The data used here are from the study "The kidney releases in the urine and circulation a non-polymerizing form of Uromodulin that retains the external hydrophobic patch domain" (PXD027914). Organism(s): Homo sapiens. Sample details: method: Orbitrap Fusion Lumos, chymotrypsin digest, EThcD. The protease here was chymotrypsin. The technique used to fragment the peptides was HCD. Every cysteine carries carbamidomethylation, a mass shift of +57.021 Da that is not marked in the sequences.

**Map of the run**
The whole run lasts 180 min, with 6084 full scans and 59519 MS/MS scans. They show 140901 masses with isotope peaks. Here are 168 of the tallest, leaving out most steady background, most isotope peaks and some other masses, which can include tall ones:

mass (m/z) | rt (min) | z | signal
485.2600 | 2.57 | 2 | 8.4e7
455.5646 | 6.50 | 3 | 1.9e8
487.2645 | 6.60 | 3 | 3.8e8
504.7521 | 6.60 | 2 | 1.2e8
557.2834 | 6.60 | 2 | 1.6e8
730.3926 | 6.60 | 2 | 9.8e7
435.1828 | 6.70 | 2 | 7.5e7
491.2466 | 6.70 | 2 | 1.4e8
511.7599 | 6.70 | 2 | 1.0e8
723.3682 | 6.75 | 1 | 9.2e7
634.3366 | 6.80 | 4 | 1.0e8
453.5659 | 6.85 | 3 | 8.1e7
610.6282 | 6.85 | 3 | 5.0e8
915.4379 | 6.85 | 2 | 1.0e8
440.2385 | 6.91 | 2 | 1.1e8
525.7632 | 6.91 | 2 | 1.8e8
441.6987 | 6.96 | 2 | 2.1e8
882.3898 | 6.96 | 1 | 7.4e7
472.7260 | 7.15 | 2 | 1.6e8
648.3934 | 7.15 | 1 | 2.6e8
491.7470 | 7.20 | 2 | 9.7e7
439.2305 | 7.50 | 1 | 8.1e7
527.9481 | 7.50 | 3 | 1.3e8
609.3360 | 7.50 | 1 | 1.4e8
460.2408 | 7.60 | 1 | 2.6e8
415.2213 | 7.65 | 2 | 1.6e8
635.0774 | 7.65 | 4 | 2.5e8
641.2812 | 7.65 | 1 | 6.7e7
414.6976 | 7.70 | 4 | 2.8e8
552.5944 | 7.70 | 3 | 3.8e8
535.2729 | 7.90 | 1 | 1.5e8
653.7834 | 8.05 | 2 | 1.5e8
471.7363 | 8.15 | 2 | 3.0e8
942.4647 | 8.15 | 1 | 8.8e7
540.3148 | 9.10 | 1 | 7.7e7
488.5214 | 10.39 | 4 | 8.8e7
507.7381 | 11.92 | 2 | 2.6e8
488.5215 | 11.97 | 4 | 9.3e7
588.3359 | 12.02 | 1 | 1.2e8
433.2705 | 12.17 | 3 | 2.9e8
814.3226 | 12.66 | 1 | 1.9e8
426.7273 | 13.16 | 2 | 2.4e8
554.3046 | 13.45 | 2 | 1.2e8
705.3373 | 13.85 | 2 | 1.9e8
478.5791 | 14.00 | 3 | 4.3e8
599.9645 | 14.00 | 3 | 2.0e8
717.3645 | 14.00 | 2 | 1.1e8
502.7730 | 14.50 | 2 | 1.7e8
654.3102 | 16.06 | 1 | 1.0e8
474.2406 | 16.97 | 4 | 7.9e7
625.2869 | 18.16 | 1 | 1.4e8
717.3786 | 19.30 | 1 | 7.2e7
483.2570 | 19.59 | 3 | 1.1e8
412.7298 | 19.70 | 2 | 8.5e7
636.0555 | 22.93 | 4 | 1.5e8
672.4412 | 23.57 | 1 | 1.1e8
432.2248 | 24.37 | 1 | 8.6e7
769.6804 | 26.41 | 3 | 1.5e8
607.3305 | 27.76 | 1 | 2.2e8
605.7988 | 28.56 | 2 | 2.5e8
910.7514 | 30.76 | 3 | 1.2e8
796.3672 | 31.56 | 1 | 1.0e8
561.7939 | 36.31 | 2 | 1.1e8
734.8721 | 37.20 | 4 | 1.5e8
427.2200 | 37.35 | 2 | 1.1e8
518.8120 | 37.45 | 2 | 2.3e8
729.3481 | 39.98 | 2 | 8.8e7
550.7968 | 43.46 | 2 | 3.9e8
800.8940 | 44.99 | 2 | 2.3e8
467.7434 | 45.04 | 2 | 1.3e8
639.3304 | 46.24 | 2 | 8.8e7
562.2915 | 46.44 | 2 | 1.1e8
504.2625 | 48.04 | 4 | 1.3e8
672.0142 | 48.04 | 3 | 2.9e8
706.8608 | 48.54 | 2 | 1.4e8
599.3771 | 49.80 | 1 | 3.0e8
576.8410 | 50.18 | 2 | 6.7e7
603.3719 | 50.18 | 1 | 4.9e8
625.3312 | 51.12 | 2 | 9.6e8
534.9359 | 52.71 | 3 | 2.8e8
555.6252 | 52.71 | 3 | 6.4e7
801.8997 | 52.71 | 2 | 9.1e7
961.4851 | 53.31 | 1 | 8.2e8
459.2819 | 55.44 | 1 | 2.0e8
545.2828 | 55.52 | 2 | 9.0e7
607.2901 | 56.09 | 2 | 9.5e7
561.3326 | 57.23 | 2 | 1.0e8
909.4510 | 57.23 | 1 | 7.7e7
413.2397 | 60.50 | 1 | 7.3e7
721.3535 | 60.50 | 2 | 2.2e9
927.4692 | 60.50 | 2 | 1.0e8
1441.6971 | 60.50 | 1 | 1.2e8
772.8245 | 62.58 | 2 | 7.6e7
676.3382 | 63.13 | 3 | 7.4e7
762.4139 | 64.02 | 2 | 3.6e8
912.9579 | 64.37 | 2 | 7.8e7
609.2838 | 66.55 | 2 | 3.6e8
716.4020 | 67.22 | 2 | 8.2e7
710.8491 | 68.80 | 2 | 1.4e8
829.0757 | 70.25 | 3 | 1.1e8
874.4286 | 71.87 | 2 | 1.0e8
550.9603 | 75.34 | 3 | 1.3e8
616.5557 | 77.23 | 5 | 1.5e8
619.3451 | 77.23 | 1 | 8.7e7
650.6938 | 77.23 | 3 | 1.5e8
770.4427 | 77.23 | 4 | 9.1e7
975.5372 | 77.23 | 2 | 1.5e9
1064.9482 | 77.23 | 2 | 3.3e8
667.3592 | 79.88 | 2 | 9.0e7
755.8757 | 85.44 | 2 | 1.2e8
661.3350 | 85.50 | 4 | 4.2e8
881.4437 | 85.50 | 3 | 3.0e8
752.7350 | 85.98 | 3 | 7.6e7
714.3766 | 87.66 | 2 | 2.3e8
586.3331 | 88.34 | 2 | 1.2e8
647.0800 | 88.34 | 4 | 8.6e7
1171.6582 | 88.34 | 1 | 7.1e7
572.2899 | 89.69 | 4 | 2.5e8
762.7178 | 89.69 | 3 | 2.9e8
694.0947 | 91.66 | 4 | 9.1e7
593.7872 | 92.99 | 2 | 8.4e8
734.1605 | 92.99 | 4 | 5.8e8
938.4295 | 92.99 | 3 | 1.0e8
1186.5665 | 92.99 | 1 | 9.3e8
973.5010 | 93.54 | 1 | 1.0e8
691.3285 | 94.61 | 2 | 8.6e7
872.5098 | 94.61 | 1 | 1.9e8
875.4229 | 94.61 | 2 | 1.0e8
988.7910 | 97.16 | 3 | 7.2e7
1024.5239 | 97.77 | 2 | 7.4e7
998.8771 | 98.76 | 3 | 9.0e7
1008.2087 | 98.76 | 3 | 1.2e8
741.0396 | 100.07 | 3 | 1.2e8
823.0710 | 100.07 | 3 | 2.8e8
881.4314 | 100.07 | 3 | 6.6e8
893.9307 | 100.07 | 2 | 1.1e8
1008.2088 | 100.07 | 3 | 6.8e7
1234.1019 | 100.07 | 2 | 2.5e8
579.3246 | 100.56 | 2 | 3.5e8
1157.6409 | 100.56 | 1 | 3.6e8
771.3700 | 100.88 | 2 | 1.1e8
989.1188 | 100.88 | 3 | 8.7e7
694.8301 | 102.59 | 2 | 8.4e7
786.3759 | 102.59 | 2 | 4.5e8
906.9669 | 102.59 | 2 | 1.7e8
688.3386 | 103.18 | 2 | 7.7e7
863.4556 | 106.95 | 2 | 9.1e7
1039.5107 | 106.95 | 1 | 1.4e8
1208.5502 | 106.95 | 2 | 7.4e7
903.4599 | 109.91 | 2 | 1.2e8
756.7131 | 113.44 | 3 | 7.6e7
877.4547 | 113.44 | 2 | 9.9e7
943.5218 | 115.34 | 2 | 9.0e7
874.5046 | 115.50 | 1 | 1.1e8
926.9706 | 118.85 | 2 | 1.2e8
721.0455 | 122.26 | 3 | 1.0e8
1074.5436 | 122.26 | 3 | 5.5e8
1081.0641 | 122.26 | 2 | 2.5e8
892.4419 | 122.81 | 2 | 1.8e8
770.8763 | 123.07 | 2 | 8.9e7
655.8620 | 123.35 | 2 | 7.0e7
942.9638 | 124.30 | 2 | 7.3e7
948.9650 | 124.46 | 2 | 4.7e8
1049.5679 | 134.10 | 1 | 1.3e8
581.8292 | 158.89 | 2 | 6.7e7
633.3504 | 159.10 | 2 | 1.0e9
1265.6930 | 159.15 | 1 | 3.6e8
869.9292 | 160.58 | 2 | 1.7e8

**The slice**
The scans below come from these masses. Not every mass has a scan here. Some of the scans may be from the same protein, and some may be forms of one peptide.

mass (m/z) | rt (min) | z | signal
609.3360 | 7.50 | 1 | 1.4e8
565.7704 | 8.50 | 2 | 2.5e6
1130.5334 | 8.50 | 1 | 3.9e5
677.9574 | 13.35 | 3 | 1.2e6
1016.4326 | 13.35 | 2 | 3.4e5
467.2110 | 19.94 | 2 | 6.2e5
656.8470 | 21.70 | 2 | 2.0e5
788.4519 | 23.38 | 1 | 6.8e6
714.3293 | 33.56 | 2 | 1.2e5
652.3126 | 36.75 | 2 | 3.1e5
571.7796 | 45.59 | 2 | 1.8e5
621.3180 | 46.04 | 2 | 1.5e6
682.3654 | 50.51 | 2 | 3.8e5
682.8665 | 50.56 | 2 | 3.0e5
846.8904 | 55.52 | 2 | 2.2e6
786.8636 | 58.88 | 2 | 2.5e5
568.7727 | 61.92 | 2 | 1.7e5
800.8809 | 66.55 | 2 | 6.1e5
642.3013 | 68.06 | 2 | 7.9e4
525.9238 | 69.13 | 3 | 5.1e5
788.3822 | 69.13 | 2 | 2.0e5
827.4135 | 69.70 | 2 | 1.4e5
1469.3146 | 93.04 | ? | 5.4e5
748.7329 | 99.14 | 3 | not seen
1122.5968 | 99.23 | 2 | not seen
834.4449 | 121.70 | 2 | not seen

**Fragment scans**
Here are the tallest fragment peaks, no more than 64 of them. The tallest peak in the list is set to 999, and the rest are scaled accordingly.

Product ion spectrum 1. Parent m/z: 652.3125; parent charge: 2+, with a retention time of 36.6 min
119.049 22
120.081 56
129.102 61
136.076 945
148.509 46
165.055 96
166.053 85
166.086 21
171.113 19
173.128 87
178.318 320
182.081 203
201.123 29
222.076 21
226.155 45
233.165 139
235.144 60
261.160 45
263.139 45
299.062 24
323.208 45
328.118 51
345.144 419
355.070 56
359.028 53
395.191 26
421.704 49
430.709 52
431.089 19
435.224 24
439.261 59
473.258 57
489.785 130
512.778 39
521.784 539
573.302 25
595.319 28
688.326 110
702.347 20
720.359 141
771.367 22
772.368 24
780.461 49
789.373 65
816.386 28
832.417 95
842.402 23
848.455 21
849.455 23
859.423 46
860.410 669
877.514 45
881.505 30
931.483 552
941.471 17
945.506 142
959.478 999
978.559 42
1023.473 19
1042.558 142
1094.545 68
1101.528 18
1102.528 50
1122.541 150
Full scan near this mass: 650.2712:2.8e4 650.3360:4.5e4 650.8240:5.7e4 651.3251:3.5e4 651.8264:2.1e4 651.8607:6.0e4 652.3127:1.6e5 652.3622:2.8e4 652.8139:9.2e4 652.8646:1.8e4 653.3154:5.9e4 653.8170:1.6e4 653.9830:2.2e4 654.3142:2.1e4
Sequence: SLRSEDTAVYY - 0.99
Ions assigned: 136.076 is Y immonium, 171.113 is internal AV, 173.128 is a2, 182.081 is y1, 201.123 is b2, 235.144 is internal VY-CO, 263.139 is internal VY, 345.144 is y2, 395.191 is b7²⁺, 421.704 is b8-H2O²⁺, 430.709 is b8²⁺, 435.224 is internal TAVY, 573.302 is b5, 688.326 is b6, 771.367 is b7-H2O, 789.373 is b7, 832.417 is a8, 842.402 is b8-H2O, 860.410 is b8, 931.483 is a9, 941.471 is b9-H2O, 959.478 is b9, 1094.545 is a10, 1122.541 is b10

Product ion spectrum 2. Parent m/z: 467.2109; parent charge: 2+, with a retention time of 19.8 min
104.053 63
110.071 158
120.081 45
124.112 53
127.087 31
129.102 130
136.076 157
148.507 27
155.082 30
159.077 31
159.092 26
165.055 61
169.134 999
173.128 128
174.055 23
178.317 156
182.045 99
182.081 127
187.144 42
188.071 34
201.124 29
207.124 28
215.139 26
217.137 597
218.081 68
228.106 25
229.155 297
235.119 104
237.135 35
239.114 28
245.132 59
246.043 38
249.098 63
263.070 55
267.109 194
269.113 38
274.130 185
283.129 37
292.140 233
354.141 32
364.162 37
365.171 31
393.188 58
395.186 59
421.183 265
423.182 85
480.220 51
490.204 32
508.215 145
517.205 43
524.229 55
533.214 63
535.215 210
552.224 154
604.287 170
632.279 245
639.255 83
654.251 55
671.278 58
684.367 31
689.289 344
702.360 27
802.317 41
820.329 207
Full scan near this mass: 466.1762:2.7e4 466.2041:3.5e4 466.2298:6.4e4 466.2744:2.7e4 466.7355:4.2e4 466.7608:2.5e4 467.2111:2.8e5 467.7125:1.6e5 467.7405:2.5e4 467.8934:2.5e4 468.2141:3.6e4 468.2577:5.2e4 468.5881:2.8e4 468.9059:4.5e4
Sequence: LMGPHESY - 0.99
Ions assigned: 104.053 is M immonium, 110.071 is H immonium, 136.076 is Y immonium, 182.081 is y1, 217.137 is a2, 245.132 is b2, 269.113 is y2, 292.140 is internal GPH, 354.141 is internal HES, 364.162 is internal PHE, 421.183 is internal GPHE, 423.182 is internal MGPH, 517.205 is y4-H2O, 535.215 is y4, 671.278 is y6-H2O, 689.289 is y6, 802.317 is y7-H2O, 820.329 is y7

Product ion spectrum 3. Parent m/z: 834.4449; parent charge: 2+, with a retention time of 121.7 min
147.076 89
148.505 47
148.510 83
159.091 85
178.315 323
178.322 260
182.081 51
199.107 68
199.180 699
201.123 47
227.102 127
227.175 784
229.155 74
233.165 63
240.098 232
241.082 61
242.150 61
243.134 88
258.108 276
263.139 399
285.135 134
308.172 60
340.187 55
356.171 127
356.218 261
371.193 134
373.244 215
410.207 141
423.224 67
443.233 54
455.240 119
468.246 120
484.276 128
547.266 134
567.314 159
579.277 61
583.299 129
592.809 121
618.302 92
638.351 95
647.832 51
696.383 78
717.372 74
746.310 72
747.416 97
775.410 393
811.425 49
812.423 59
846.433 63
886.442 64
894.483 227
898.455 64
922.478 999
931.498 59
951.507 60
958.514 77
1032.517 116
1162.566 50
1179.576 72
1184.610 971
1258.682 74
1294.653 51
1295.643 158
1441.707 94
Sequence: LLEQPEIQVAHFPF - 0.99
Ions assigned: 199.107 is internal PE-CO, 199.180 is a2, 227.102 is internal PE, 227.175 is b2, 240.098 is internal EQ-H2O, 242.150 is internal IQ, 243.134 is internal LE, 258.108 is internal EQ, 263.139 is y2, 285.135 is internal HF, 308.172 is internal VAH, 340.187 is internal PEI, 356.171 is internal AHF, 356.218 is b3, 371.193 is internal LEQ, 410.207 is y3, 455.240 is internal VAHF, 468.246 is internal LEQP, 484.276 is b4, 547.266 is y4, 567.314 is internal PEIQV, 592.809 is y10²⁺, 618.302 is y5, 638.351 is internal PEIQVA, 647.832 is y11-H2O²⁺, 717.372 is y6, 951.507 is b8, 958.514 is y8, 1184.610 is y10, 1258.682 is b11, 1294.653 is y11-H2O, 1295.643 is y11-NH3, 1441.707 is y12

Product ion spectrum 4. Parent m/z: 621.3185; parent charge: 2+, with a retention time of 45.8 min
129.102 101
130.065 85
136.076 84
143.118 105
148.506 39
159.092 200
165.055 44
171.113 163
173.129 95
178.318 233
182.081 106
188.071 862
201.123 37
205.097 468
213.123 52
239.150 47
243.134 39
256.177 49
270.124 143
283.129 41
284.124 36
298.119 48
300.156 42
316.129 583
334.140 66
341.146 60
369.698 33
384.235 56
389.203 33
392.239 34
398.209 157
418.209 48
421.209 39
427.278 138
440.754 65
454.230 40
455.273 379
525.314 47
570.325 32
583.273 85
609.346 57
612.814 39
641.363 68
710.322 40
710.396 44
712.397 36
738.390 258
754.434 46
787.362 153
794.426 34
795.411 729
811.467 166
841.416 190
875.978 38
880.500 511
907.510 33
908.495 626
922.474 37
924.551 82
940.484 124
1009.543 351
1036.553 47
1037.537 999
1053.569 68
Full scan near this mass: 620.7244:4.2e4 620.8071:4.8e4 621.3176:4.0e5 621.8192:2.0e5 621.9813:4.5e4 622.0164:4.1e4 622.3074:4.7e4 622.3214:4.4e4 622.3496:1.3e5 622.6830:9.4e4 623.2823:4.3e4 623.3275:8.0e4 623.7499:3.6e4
Sequence: VRQAPGQ(deam)GLEW - 0.99
Ions assigned: 143.118 is internal GL-CO, 159.092 is W immonium, 171.113 is internal GL, 205.097 is y1, 239.150 is b2-NH3, 243.134 is internal LE, 256.177 is b2, 284.124 is internal PGQ(deam), 300.156 is internal Q(deam)GL, 316.129 is y2-H2O, 334.140 is y2, 341.146 is internal PGQ(deam)G, 369.698 is b7²⁺, 384.235 is b3, 389.203 is b8-H2O²⁺, 398.209 is b8²⁺, 427.278 is a4, 454.230 is internal PGQ(deam)GL, 455.273 is b4, 583.273 is internal PGQ(deam)GLE, 609.346 is b6, 710.396 is a7, 738.390 is b7, 787.362 is y7, 795.411 is b8, 880.500 is a9, 908.495 is b9, 1009.543 is a10, 1037.537 is b10

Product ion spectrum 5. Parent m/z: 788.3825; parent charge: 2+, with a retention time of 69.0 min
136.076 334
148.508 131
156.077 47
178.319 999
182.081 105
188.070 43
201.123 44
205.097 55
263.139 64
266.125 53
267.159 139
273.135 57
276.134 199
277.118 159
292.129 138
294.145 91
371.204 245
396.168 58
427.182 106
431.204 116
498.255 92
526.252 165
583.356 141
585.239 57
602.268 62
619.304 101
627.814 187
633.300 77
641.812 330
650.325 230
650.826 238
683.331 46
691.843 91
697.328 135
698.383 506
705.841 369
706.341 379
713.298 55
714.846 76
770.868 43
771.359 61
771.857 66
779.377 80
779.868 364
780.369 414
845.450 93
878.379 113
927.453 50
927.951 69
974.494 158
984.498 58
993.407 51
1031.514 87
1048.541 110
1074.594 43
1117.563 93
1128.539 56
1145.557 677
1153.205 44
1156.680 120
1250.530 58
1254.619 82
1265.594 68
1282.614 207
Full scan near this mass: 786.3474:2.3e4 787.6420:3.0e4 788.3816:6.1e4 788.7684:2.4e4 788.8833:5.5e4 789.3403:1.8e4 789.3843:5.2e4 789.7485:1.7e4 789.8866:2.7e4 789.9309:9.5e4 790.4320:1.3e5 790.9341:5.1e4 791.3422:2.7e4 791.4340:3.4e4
Sequence: RVDLVDFEGNHQF - 0.99
Ions assigned: 266.125 is internal HQ, 276.134 is y2-H2O, 277.118 is y2-NH3, 294.145 is y2, 371.204 is b3, 431.204 is y3, 583.356 is b5, 585.239 is y5-NH3, 602.268 is y5, 633.300 is b11-NH3²⁺, 641.812 is b11²⁺, 697.328 is b12-NH3²⁺, 698.383 is b6, 705.841 is b12²⁺, 706.341 is b12²⁺+i, 713.298 is y6-H2O, 779.377 is p-H2O²⁺, 779.868 is p-NH3²⁺, 780.369 is p-NH3²⁺+i, 845.450 is b7, 878.379 is y7, 974.494 is b8, 993.407 is y8, 1031.514 is b9, 1117.563 is a10, 1128.539 is b10-NH3, 1145.557 is b10, 1254.619 is a11, 1265.594 is b11-NH3, 1282.614 is b11

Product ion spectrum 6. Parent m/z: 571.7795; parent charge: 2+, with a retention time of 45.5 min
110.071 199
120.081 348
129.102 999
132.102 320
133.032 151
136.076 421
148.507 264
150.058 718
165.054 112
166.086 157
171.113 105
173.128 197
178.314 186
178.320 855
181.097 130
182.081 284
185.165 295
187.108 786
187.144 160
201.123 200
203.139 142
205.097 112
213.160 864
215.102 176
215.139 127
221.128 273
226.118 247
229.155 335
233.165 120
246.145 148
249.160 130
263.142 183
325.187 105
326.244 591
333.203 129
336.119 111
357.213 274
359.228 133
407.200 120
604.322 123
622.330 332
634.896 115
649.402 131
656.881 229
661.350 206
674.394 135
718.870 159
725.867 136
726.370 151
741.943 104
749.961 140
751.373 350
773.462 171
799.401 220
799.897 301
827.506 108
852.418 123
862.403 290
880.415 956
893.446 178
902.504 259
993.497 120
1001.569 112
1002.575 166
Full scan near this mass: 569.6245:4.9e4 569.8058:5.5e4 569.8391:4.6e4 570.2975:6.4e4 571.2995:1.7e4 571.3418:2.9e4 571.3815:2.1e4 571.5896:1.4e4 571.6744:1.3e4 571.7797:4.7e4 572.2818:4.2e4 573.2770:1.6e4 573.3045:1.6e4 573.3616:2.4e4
Sequence: LGHTNVEELM - 0.99
Ions assigned: 110.071 is H immonium, 150.058 is y1, 171.113 is b2, 263.142 is y2, 604.322 is b6-H2O, 622.330 is b6, 751.373 is b7, 852.418 is a8, 862.403 is b8-H2O, 880.415 is b8, 993.497 is b9

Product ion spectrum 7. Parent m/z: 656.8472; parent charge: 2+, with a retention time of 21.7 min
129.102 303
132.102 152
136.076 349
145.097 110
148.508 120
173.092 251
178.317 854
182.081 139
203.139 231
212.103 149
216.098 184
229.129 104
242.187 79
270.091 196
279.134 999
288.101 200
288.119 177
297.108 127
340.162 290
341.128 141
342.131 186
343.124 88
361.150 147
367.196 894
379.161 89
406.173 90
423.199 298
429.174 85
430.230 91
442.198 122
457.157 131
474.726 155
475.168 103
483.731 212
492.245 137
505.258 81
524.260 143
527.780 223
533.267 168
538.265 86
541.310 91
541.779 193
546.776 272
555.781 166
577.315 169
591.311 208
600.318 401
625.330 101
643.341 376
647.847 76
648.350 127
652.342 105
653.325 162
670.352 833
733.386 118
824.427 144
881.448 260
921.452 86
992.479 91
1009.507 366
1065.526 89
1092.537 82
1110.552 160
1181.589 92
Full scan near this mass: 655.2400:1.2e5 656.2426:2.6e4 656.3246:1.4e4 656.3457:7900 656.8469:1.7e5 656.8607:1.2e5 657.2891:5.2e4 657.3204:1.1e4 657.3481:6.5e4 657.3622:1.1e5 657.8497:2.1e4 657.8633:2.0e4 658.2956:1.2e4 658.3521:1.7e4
Sequence: KLGNQEPGGQTAL - 0.99
Ions assigned: 132.102 is y1, 203.139 is y2, 212.103 is internal PGG, 242.187 is b2, 340.162 is internal PGGQ, 429.174 is internal GNQE, 505.258 is b10²⁺, 541.310 is b5, 546.776 is b11-H2O²⁺, 555.781 is b11²⁺, 625.330 is y7-H2O, 643.341 is y7, 647.847 is p-H2O²⁺, 652.342 is b6-H2O, 653.325 is b6-NH3, 670.352 is b6, 824.427 is b8, 881.448 is b9, 992.479 is b10-NH3, 1009.507 is b10, 1092.537 is b11-H2O, 1110.552 is b11, 1181.589 is b12

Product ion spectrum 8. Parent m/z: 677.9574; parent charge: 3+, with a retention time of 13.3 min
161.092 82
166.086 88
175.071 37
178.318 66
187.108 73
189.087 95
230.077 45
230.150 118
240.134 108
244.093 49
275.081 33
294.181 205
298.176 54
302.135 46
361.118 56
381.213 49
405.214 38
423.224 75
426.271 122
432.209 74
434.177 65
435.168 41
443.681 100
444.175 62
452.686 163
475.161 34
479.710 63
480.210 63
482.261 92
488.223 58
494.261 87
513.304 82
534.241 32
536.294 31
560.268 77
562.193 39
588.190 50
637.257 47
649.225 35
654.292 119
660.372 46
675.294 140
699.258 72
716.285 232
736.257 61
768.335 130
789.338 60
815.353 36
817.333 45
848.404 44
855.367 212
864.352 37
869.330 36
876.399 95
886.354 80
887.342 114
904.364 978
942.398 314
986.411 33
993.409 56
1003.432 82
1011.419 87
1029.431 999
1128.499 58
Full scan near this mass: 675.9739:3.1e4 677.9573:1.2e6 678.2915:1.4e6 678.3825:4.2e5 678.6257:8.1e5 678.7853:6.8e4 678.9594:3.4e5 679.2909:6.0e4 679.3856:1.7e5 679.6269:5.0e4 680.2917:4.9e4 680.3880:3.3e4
Sequence: STKDQDNDVSSSNCAEKF - 0.99
Ions assigned: 161.092 is a2, 166.086 is y1, 175.071 is internal SS, 187.108 is internal VS, 189.087 is b2, 230.077 is internal DN, 230.150 is internal TK, 244.093 is internal DQ, 275.081 is internal NC, 294.181 is y2, 302.135 is internal DVS, 361.118 is internal CAE, 405.214 is y3-H2O, 423.224 is y3, 432.209 is b4, 443.681 is b8-H2O²⁺, 444.175 is b8-NH3²⁺, 452.686 is b8²⁺, 475.161 is internal NCAE, 494.261 is y4, 560.268 is b5, 654.292 is y5, 675.294 is b6, 768.335 is y6, 789.338 is b7, 855.367 is y7, 886.354 is b8-H2O, 887.342 is b8-NH3, 904.364 is b8, 942.398 is y8, 986.411 is b9-NH3, 1003.432 is b9, 1011.419 is y9-H2O, 1029.431 is y9, 1128.499 is y10

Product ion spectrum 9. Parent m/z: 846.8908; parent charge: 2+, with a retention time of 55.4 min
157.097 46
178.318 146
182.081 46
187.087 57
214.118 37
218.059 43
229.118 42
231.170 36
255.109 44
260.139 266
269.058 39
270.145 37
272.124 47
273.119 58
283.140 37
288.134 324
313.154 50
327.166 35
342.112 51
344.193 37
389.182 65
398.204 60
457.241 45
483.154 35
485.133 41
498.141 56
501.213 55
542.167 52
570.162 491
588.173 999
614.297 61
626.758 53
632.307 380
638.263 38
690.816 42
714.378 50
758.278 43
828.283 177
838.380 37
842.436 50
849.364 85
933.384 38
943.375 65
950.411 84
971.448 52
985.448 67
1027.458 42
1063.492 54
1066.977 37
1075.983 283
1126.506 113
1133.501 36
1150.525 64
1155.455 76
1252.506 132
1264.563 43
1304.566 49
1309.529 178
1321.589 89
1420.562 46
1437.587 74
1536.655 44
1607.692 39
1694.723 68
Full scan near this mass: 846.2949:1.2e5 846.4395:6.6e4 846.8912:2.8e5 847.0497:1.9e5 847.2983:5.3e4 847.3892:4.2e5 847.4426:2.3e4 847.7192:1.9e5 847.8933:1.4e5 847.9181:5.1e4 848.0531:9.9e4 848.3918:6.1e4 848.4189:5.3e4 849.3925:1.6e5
Sequence: VGGSAGNSLTGHNNNFF - 0.90
Ions assigned: 157.097 is b2, 214.118 is b3, 283.140 is b4-H2O, 313.154 is y2, 690.816 is b15²⁺, 838.380 is p-NH3²⁺, 849.364 is y7, 933.384 is y8-NH3, 950.411 is y8, 1063.492 is y9, 1133.501 is y10-NH3, 1150.525 is y10, 1264.563 is y11, 1304.566 is y12-NH3, 1321.589 is y12

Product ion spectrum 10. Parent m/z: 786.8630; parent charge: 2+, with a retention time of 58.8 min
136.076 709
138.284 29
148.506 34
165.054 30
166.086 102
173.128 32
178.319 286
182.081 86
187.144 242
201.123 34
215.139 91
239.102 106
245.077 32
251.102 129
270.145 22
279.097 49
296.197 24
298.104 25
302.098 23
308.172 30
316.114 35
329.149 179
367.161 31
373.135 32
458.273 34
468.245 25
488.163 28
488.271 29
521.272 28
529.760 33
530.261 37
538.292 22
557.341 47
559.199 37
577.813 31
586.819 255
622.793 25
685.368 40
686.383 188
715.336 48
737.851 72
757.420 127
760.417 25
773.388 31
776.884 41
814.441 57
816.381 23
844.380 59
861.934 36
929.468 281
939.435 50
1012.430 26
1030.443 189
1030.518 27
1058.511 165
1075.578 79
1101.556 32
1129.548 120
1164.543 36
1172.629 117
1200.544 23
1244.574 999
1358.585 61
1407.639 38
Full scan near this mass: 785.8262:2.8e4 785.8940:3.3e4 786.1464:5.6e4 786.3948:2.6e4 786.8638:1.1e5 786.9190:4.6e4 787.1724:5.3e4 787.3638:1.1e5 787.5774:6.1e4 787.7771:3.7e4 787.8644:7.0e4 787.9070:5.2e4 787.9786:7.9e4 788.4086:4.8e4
Sequence: no confident match

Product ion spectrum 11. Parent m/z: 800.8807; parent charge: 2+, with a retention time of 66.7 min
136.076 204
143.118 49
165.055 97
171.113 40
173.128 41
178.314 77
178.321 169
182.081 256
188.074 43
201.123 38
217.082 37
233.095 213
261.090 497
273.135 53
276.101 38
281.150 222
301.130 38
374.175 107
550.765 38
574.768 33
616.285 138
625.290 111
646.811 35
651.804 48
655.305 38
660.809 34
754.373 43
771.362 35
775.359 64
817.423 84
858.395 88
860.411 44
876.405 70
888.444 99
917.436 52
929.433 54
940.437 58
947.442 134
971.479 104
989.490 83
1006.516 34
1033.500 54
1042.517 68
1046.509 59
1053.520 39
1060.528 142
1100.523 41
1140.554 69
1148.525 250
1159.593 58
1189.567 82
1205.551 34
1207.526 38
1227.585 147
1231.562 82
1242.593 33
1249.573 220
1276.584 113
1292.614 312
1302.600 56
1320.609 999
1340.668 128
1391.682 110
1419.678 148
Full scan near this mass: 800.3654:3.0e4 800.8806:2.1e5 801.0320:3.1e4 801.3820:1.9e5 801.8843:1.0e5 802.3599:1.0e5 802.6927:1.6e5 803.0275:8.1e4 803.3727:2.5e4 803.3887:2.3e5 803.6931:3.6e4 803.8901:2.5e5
Sequence: MELSSLRSEDTAVY - 0.99
Ions assigned: 136.076 is Y immonium, 143.118 is internal AV-CO, 171.113 is internal AV, 173.128 is internal LS-CO, 182.081 is y1, 201.123 is internal LS, 217.082 is internal SE, 233.095 is a2, 261.090 is b2, 281.150 is y2, 374.175 is b3, 574.768 is b10²⁺, 616.285 is b11-H2O²⁺, 625.290 is b11²⁺, 651.804 is b12-H2O²⁺, 660.809 is b12²⁺, 817.423 is b7, 940.437 is y8, 1033.500 is b9, 1053.520 is y9, 1140.554 is y10, 1148.525 is b10, 1227.585 is y11, 1231.562 is b11-H2O, 1249.573 is b11, 1292.614 is a12, 1302.600 is b12-H2O, 1320.609 is b12, 1340.668 is y12, 1391.682 is a13, 1419.678 is b13

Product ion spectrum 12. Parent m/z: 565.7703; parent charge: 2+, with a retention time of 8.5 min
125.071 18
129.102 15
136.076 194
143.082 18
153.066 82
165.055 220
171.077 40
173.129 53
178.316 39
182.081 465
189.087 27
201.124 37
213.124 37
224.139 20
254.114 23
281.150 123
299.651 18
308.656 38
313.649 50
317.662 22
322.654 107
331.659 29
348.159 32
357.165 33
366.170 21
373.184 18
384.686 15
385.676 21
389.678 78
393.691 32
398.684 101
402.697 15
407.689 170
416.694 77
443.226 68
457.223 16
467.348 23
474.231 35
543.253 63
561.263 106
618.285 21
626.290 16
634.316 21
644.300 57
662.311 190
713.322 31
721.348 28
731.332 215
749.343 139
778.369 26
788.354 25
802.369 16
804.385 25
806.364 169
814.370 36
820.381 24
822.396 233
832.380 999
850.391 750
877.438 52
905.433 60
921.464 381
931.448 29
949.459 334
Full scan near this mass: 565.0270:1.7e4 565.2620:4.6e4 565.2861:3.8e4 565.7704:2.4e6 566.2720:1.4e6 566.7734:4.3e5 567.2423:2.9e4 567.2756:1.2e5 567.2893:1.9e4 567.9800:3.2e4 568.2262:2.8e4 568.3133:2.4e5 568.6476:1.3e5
Sequence: TRDTSTSTVY - 0.99
Ions assigned: 136.076 is Y immonium, 171.077 is internal TS-H2O, 173.129 is internal TV-CO, 182.081 is y1, 189.087 is internal TS, 201.124 is internal TV, 281.150 is y2, 322.654 is b6-H2O²⁺, 331.659 is b6²⁺, 366.170 is b7-H2O²⁺, 373.184 is b3, 416.694 is b8-H2O²⁺, 474.231 is b4, 543.253 is b5-H2O, 561.263 is b5, 634.316 is a6, 644.300 is b6-H2O, 662.311 is b6, 721.348 is a7, 731.332 is b7-H2O, 749.343 is b7, 822.396 is a8, 832.380 is b8-H2O, 850.391 is b8, 921.464 is a9, 931.448 is b9-H2O, 949.459 is b9

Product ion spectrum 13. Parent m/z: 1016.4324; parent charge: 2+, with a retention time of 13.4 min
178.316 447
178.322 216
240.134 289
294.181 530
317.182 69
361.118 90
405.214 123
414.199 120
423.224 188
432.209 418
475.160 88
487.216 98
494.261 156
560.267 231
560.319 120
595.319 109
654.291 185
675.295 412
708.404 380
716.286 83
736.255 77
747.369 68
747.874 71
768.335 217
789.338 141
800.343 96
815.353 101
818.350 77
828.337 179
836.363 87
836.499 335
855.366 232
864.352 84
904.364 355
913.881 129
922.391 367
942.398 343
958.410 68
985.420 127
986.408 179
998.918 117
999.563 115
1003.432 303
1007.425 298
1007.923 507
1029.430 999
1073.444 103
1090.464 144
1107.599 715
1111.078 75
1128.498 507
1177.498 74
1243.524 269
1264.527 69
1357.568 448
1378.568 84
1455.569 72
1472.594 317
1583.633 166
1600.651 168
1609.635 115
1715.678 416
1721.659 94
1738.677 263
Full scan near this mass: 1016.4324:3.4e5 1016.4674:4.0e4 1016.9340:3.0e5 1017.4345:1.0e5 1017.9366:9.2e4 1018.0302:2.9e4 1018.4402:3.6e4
The same neutral mass as scan 8, in a different charge state and at about the same time. Recurring here: that scan's y3, y4, y5, y6, y7, y8, y9 and y10.
Sequence: STKDQDNDVSSSNCAEKF - 0.99
Ions assigned: 294.181 is y2, 317.182 is b3, 361.118 is internal CAE, 405.214 is y3-H2O, 414.199 is b4-H2O, 423.224 is y3, 432.209 is b4, 475.160 is internal NCAE, 487.216 is internal KDQD, 494.261 is y4, 560.267 is b5, 654.291 is y5, 675.295 is b6, 768.335 is y6, 789.338 is b7, 855.366 is y7, 904.364 is b8, 913.881 is y16-NH3²⁺, 922.391 is y16²⁺, 942.398 is y8, 985.420 is b9-H2O, 986.408 is b9-NH3, 1003.432 is b9, 1007.425 is p-H2O²⁺, 1007.923 is p-NH3²⁺, 1029.430 is y9, 1073.444 is b10-NH3, 1090.464 is b10, 1128.498 is y10, 1177.498 is b11, 1243.524 is y11, 1264.527 is b12, 1357.568 is y12, 1378.568 is b13, 1455.569 is y13-NH3, 1472.594 is y13, 1583.633 is y14-NH3, 1600.651 is y14, 1609.635 is b15, 1715.678 is y15, 1721.659 is b16-NH3, 1738.677 is b16

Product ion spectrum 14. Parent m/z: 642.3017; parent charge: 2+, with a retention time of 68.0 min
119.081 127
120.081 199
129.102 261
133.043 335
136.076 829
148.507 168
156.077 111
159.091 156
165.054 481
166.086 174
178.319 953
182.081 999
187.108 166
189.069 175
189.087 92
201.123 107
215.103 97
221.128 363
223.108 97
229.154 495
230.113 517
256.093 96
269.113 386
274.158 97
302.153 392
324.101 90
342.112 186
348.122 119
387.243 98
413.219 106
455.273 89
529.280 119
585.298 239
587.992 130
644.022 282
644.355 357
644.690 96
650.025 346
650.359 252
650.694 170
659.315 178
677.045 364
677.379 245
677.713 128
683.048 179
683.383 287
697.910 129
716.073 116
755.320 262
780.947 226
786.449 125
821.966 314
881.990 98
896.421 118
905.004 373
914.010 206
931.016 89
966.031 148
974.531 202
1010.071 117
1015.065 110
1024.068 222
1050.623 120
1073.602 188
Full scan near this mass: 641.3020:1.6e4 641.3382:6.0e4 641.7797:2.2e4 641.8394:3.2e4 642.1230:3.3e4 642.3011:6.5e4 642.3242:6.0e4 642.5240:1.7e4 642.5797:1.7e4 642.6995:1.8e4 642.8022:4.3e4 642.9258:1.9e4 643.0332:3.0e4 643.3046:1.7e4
Sequence: MGIINPSGGSTSY - 0.90
Ions assigned: 136.076 is Y immonium, 182.081 is y1, 189.069 is b2, 269.113 is y2, 274.158 is a3, 302.153 is b3, 529.280 is b5, 755.320 is y8, 896.421 is b10-H2O

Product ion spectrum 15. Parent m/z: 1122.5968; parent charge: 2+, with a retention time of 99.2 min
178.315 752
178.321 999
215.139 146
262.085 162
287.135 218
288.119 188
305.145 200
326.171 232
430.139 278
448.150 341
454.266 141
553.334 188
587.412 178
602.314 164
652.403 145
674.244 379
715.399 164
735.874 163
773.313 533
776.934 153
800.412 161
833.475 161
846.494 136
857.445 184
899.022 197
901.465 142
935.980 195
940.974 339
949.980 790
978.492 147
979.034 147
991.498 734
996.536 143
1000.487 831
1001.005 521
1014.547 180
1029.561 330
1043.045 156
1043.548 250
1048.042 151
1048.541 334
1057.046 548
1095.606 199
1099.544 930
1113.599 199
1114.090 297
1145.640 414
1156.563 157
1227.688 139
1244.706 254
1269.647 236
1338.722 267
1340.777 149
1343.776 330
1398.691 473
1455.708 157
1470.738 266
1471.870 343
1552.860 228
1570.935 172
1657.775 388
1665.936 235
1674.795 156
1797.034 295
Sequence: ADTCPEVKVVGLEGSDKLTIL - 0.99
Ions assigned: 215.139 is internal LT, 262.085 is internal TC, 288.119 is b3, 326.171 is internal PEV, 430.139 is b4-H2O, 448.150 is b4, 454.266 is internal PEVK, 553.334 is internal PEVKV, 587.412 is y5, 652.403 is internal PEVKVV, 674.244 is b6, 773.313 is b7, 846.494 is y8, 899.022 is y17²⁺, 940.974 is b18-H2O²⁺, 949.980 is b18²⁺, 979.034 is y18²⁺, 991.498 is b19-H2O²⁺, 1029.561 is y19²⁺, 1048.042 is b20-H2O²⁺, 1048.541 is b20-NH3²⁺, 1057.046 is b20²⁺, 1099.544 is b10, 1145.640 is y11, 1156.563 is b11, 1227.688 is y12-NH3, 1244.706 is y12, 1269.647 is b12, 1343.776 is y13, 1398.691 is b13, 1455.708 is b14, 1471.870 is y14, 1570.935 is y15, 1657.775 is b16, 1797.034 is y17

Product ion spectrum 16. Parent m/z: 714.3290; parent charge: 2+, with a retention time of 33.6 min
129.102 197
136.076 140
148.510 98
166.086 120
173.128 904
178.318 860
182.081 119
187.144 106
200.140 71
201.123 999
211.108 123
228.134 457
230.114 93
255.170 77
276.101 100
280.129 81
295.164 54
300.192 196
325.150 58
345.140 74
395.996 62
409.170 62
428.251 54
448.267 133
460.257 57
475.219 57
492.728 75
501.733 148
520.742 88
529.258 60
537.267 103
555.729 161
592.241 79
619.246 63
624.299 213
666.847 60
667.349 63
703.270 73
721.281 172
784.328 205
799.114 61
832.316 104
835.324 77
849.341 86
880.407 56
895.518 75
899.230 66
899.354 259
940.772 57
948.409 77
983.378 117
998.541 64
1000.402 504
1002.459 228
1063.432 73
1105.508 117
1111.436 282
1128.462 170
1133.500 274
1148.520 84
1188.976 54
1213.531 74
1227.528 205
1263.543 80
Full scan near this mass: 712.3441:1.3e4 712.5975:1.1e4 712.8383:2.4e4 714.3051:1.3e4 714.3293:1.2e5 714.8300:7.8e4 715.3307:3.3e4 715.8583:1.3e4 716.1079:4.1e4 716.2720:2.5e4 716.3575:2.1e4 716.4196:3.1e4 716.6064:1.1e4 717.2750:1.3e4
Sequence: SIVQTN(deam)CSKENF - 0.99
Ions assigned: 166.086 is y1, 173.128 is a2, 200.140 is internal VQ-CO, 201.123 is b2, 228.134 is internal VQ, 230.114 is internal QT, 280.129 is y2, 300.192 is b3, 345.140 is internal QTN(deam), 409.170 is y3, 428.251 is b4, 501.733 is b9-NH3²⁺, 537.267 is y4, 555.729 is y9-H2O²⁺, 624.299 is y5, 784.328 is y6, 899.354 is y7, 983.378 is y8-NH3, 1000.402 is y8, 1002.459 is b9-NH3, 1111.436 is y9-NH3, 1128.462 is y9, 1148.520 is b10, 1227.528 is y10

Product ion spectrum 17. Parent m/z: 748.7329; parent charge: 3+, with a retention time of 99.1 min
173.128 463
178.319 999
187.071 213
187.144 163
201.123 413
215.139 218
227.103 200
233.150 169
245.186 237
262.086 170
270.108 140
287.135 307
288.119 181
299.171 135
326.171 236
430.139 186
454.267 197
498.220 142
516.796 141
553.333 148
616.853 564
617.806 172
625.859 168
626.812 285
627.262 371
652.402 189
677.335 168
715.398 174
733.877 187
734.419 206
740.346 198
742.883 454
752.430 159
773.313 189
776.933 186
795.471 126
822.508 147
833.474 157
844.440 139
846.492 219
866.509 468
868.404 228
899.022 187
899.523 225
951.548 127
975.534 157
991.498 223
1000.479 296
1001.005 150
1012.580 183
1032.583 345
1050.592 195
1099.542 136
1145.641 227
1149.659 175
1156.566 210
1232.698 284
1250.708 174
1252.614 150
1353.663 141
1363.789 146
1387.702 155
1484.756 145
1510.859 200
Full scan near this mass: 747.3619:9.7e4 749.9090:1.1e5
Same neutral mass as scan 15, at another charge and at about the same time. Shared peaks include scan 15's b3, b7, b10, b11, y8, y11 and y17²⁺.
Sequence: ADTCPEVKVVGLEGSDKLTIL - 0.99
Ions assigned: 187.071 is b2, 245.186 is y2, 270.108 is b3-H2O, 288.119 is b3, 326.171 is internal PEV, 430.139 is b4-H2O, 454.267 is internal PEVK, 553.333 is internal PEVKV, 626.812 is b12-NH3²⁺, 652.402 is internal PEVKVV, 773.313 is b7, 846.492 is y8, 899.022 is y17²⁺, 899.523 is y17²⁺+i, 975.534 is y9, 991.498 is b19-H2O²⁺, 1000.479 is b9, 1099.542 is b10, 1145.641 is y11, 1156.566 is b11, 1252.614 is b12-NH3

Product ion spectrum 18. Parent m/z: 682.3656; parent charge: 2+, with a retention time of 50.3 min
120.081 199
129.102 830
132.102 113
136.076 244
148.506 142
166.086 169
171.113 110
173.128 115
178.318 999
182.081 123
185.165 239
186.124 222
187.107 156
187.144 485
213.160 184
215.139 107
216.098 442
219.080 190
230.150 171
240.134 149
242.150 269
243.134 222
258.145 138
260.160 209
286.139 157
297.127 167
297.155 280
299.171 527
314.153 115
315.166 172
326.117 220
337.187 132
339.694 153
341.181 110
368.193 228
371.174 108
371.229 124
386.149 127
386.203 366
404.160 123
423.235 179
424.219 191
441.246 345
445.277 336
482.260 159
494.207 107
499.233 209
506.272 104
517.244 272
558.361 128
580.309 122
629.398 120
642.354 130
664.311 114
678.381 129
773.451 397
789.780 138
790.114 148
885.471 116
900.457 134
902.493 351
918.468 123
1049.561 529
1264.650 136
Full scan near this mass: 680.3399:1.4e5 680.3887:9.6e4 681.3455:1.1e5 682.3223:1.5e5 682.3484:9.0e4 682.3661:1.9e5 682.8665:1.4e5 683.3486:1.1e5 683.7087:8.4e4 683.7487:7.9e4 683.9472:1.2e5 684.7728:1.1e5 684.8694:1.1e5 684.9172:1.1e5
Sequence: VSQFEGSALGKQL - 0.99
Ions assigned: 120.081 is F immonium, 132.102 is y1, 187.107 is b2, 216.098 is internal GSA, 242.150 is y2-H2O, 243.134 is y2-NH3, 260.160 is y2, 297.155 is b3-H2O, 315.166 is b3, 371.229 is y3-NH3, 445.277 is y4, 558.361 is y5, 580.309 is y11-H2O²⁺, 629.398 is y6, 773.451 is y8, 885.471 is y9-NH3, 902.493 is y9, 1049.561 is y10, 1264.650 is y12

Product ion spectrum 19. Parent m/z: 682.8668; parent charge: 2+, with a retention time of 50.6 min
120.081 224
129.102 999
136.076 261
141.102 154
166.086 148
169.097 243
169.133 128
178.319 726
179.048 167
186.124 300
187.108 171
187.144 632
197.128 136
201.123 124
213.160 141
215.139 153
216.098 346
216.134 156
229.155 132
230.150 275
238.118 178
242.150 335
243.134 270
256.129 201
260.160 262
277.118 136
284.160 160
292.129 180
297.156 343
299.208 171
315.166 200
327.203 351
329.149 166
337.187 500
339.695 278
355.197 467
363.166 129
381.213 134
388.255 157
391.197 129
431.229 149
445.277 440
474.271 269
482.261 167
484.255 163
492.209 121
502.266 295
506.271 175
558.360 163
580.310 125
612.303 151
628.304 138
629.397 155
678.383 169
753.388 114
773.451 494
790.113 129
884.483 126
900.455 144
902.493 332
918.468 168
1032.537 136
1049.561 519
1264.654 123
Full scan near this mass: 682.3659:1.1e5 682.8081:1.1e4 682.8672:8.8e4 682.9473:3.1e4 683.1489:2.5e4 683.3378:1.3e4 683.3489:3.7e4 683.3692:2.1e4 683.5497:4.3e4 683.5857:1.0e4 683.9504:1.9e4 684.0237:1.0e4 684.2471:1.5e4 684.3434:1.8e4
Sequence: VSQFEGSALGKQL with an M+1 precursor - 0.99
Ions assigned: 120.081 is F immonium, 169.097 is b2-H2O, 187.108 is b2, 216.098 is internal GSA, 242.150 is y2-H2O, 243.134 is y2-NH3, 260.160 is y2, 297.156 is b3-H2O, 299.208 is internal LGK, 315.166 is b3, 363.166 is internal SQF, 388.255 is y3, 445.277 is y4, 492.209 is internal SQFE, 558.360 is y5, 580.310 is y11-H2O²⁺, 629.397 is y6, 773.451 is y8, 884.483 is y9-H2O, 902.493 is y9, 1032.537 is y10-NH3, 1049.561 is y10, 1264.654 is y12

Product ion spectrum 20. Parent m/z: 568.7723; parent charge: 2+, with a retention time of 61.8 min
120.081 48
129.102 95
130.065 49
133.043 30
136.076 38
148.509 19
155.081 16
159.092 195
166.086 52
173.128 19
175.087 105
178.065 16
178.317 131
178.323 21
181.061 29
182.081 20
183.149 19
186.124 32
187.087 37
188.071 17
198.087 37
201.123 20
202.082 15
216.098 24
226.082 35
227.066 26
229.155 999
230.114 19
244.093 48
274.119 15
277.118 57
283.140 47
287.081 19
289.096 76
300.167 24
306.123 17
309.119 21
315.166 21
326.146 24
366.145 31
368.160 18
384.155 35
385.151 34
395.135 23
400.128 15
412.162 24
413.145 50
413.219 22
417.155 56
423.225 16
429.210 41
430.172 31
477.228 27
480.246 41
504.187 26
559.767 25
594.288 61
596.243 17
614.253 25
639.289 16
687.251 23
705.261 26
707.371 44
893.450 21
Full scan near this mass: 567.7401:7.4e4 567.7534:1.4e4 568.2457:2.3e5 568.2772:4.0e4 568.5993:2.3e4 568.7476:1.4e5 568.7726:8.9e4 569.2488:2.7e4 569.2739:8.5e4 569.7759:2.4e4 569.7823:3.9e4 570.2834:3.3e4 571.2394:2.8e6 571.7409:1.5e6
Sequence: QDWLNGKEF - 0.99
Ions assigned: 120.081 is F immonium, 159.092 is W immonium, 166.086 is y1, 216.098 is a2, 226.082 is b2-H2O, 227.066 is b2-NH3, 244.093 is b2, 277.118 is y2-H2O, 300.167 is internal NGK, 315.166 is internal GKE, 412.162 is b3-H2O, 413.145 is b3-NH3, 423.225 is y3, 429.210 is internal NGKE, 430.172 is b3, 477.228 is b8-H2O²⁺, 480.246 is y4, 559.767 is p-H2O²⁺, 594.288 is y5, 639.289 is b5-H2O, 707.371 is y6, 893.450 is y7

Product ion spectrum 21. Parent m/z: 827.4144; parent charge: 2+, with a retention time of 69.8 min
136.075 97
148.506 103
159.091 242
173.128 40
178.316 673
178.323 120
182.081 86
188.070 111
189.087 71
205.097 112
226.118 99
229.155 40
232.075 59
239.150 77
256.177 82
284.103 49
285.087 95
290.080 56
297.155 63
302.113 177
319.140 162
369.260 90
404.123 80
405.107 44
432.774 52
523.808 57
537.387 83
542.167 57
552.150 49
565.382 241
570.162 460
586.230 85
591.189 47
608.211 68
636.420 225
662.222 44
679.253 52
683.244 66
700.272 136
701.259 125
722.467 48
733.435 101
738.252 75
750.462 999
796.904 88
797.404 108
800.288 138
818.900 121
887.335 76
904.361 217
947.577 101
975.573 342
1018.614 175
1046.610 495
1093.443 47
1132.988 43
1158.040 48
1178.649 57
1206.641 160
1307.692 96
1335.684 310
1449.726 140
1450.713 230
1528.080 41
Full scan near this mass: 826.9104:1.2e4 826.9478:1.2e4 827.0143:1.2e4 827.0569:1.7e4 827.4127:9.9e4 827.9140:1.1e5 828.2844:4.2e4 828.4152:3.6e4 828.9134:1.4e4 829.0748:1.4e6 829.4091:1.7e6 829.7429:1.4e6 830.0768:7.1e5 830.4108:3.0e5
Sequence: VRLPVANPQACENW - 0.99
Ions assigned: 159.091 is W immonium, 205.097 is y1, 226.118 is internal PQ, 232.075 is internal AC, 239.150 is b2-NH3, 256.177 is b2, 290.080 is internal CE, 297.155 is internal PQA, 302.113 is y2-NH3, 319.140 is y2, 369.260 is b3, 404.123 is internal CEN, 523.808 is b10²⁺, 537.387 is a5, 565.382 is b5, 586.230 is internal PQACE, 591.189 is y4-NH3, 608.211 is y4, 636.420 is b6, 662.222 is y5-NH3, 679.253 is y5, 700.272 is internal PQACEN, 722.467 is a7, 733.435 is b7-NH3, 750.462 is b7, 818.900 is p-NH3²⁺, 887.335 is y7-NH3, 904.361 is y7, 947.577 is a9, 975.573 is b9, 1018.614 is a10, 1046.610 is b10, 1178.649 is a11, 1206.641 is b11, 1307.692 is a12, 1335.684 is b12, 1449.726 is b13

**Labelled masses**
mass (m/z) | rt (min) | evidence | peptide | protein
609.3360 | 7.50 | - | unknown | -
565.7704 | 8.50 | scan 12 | TRDTSTSTVY | IGHV1-46
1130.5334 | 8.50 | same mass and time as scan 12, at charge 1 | TRDTSTSTVY | IGHV1-46
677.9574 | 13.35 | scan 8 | STKDQDNDVSSSNCAEKF | FCN1
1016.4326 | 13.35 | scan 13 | STKDQDNDVSSSNCAEKF | FCN1
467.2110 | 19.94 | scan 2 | LMGPHESY | FCN1
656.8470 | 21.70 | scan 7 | KLGNQEPGGQTAL | SERPINF2
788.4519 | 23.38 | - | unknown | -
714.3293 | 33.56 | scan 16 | SIVQTN(deam)CSKENF | KNG1
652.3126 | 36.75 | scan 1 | SLRSEDTAVYY | IGHV1-46 (or a close relative)
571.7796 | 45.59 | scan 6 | LGHTNVEELM | C1R
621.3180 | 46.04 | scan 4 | VRQAPGQ(deam)GLEW | IGHV1-46 (or a close relative)
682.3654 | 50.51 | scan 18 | VSQFEGSALGKQL | APOA1
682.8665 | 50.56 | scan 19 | VSQFEGSALGKQL with an M+1 precursor | APOA1
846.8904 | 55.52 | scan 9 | VGGSAGNSLTGHNNNFF | FCN1
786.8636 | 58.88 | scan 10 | unknown | -
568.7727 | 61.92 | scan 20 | QDWLNGKEF | -
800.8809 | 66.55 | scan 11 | MELSSLRSEDTAVY | IGHV1-46 (or a close relative)
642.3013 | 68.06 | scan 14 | MGIINPSGGSTSY | IGHV1-46
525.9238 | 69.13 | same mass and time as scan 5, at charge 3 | RVDLVDFEGNHQF | FCN1
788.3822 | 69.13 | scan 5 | RVDLVDFEGNHQF | FCN1
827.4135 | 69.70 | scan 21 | VRLPVANPQACENW | C1R
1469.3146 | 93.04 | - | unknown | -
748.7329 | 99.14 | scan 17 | ADTCPEVKVVGLEGSDKLTIL | FCN1
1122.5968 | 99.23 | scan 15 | ADTCPEVKVVGLEGSDKLTIL | FCN1
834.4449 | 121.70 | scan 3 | LLEQPEIQVAHFPF | SERPINF2

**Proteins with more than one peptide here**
- Scans 1, 4, 11, 12 and 14: 5 peptides of Immunoglobulin heavy variable 1-46 (IGHV1-46, P01743). These scans cover residues 56-79 and 90-114 of its 117 residues. 3 of the peptides could also come from a close relative.
- Scans 2, 5, 8, 9, 13, 15 and 17: 5 peptides of Ficolin-1 (FCN1, O00602). These scans cover residues 30-50, 205-217, 240-274 and 293-300 of its 326 residues.
- Scans 3 and 7: 2 peptides of Alpha-2-antiplasmin (SERPINF2, P08697). These scans cover residues 51-63 and 279-292 of its 491 residues.
- Scans 6 and 21: 2 peptides of Complement C1r subcomponent (C1R, P00736). These scans cover residues 521-530 and 610-623 of its 705 residues.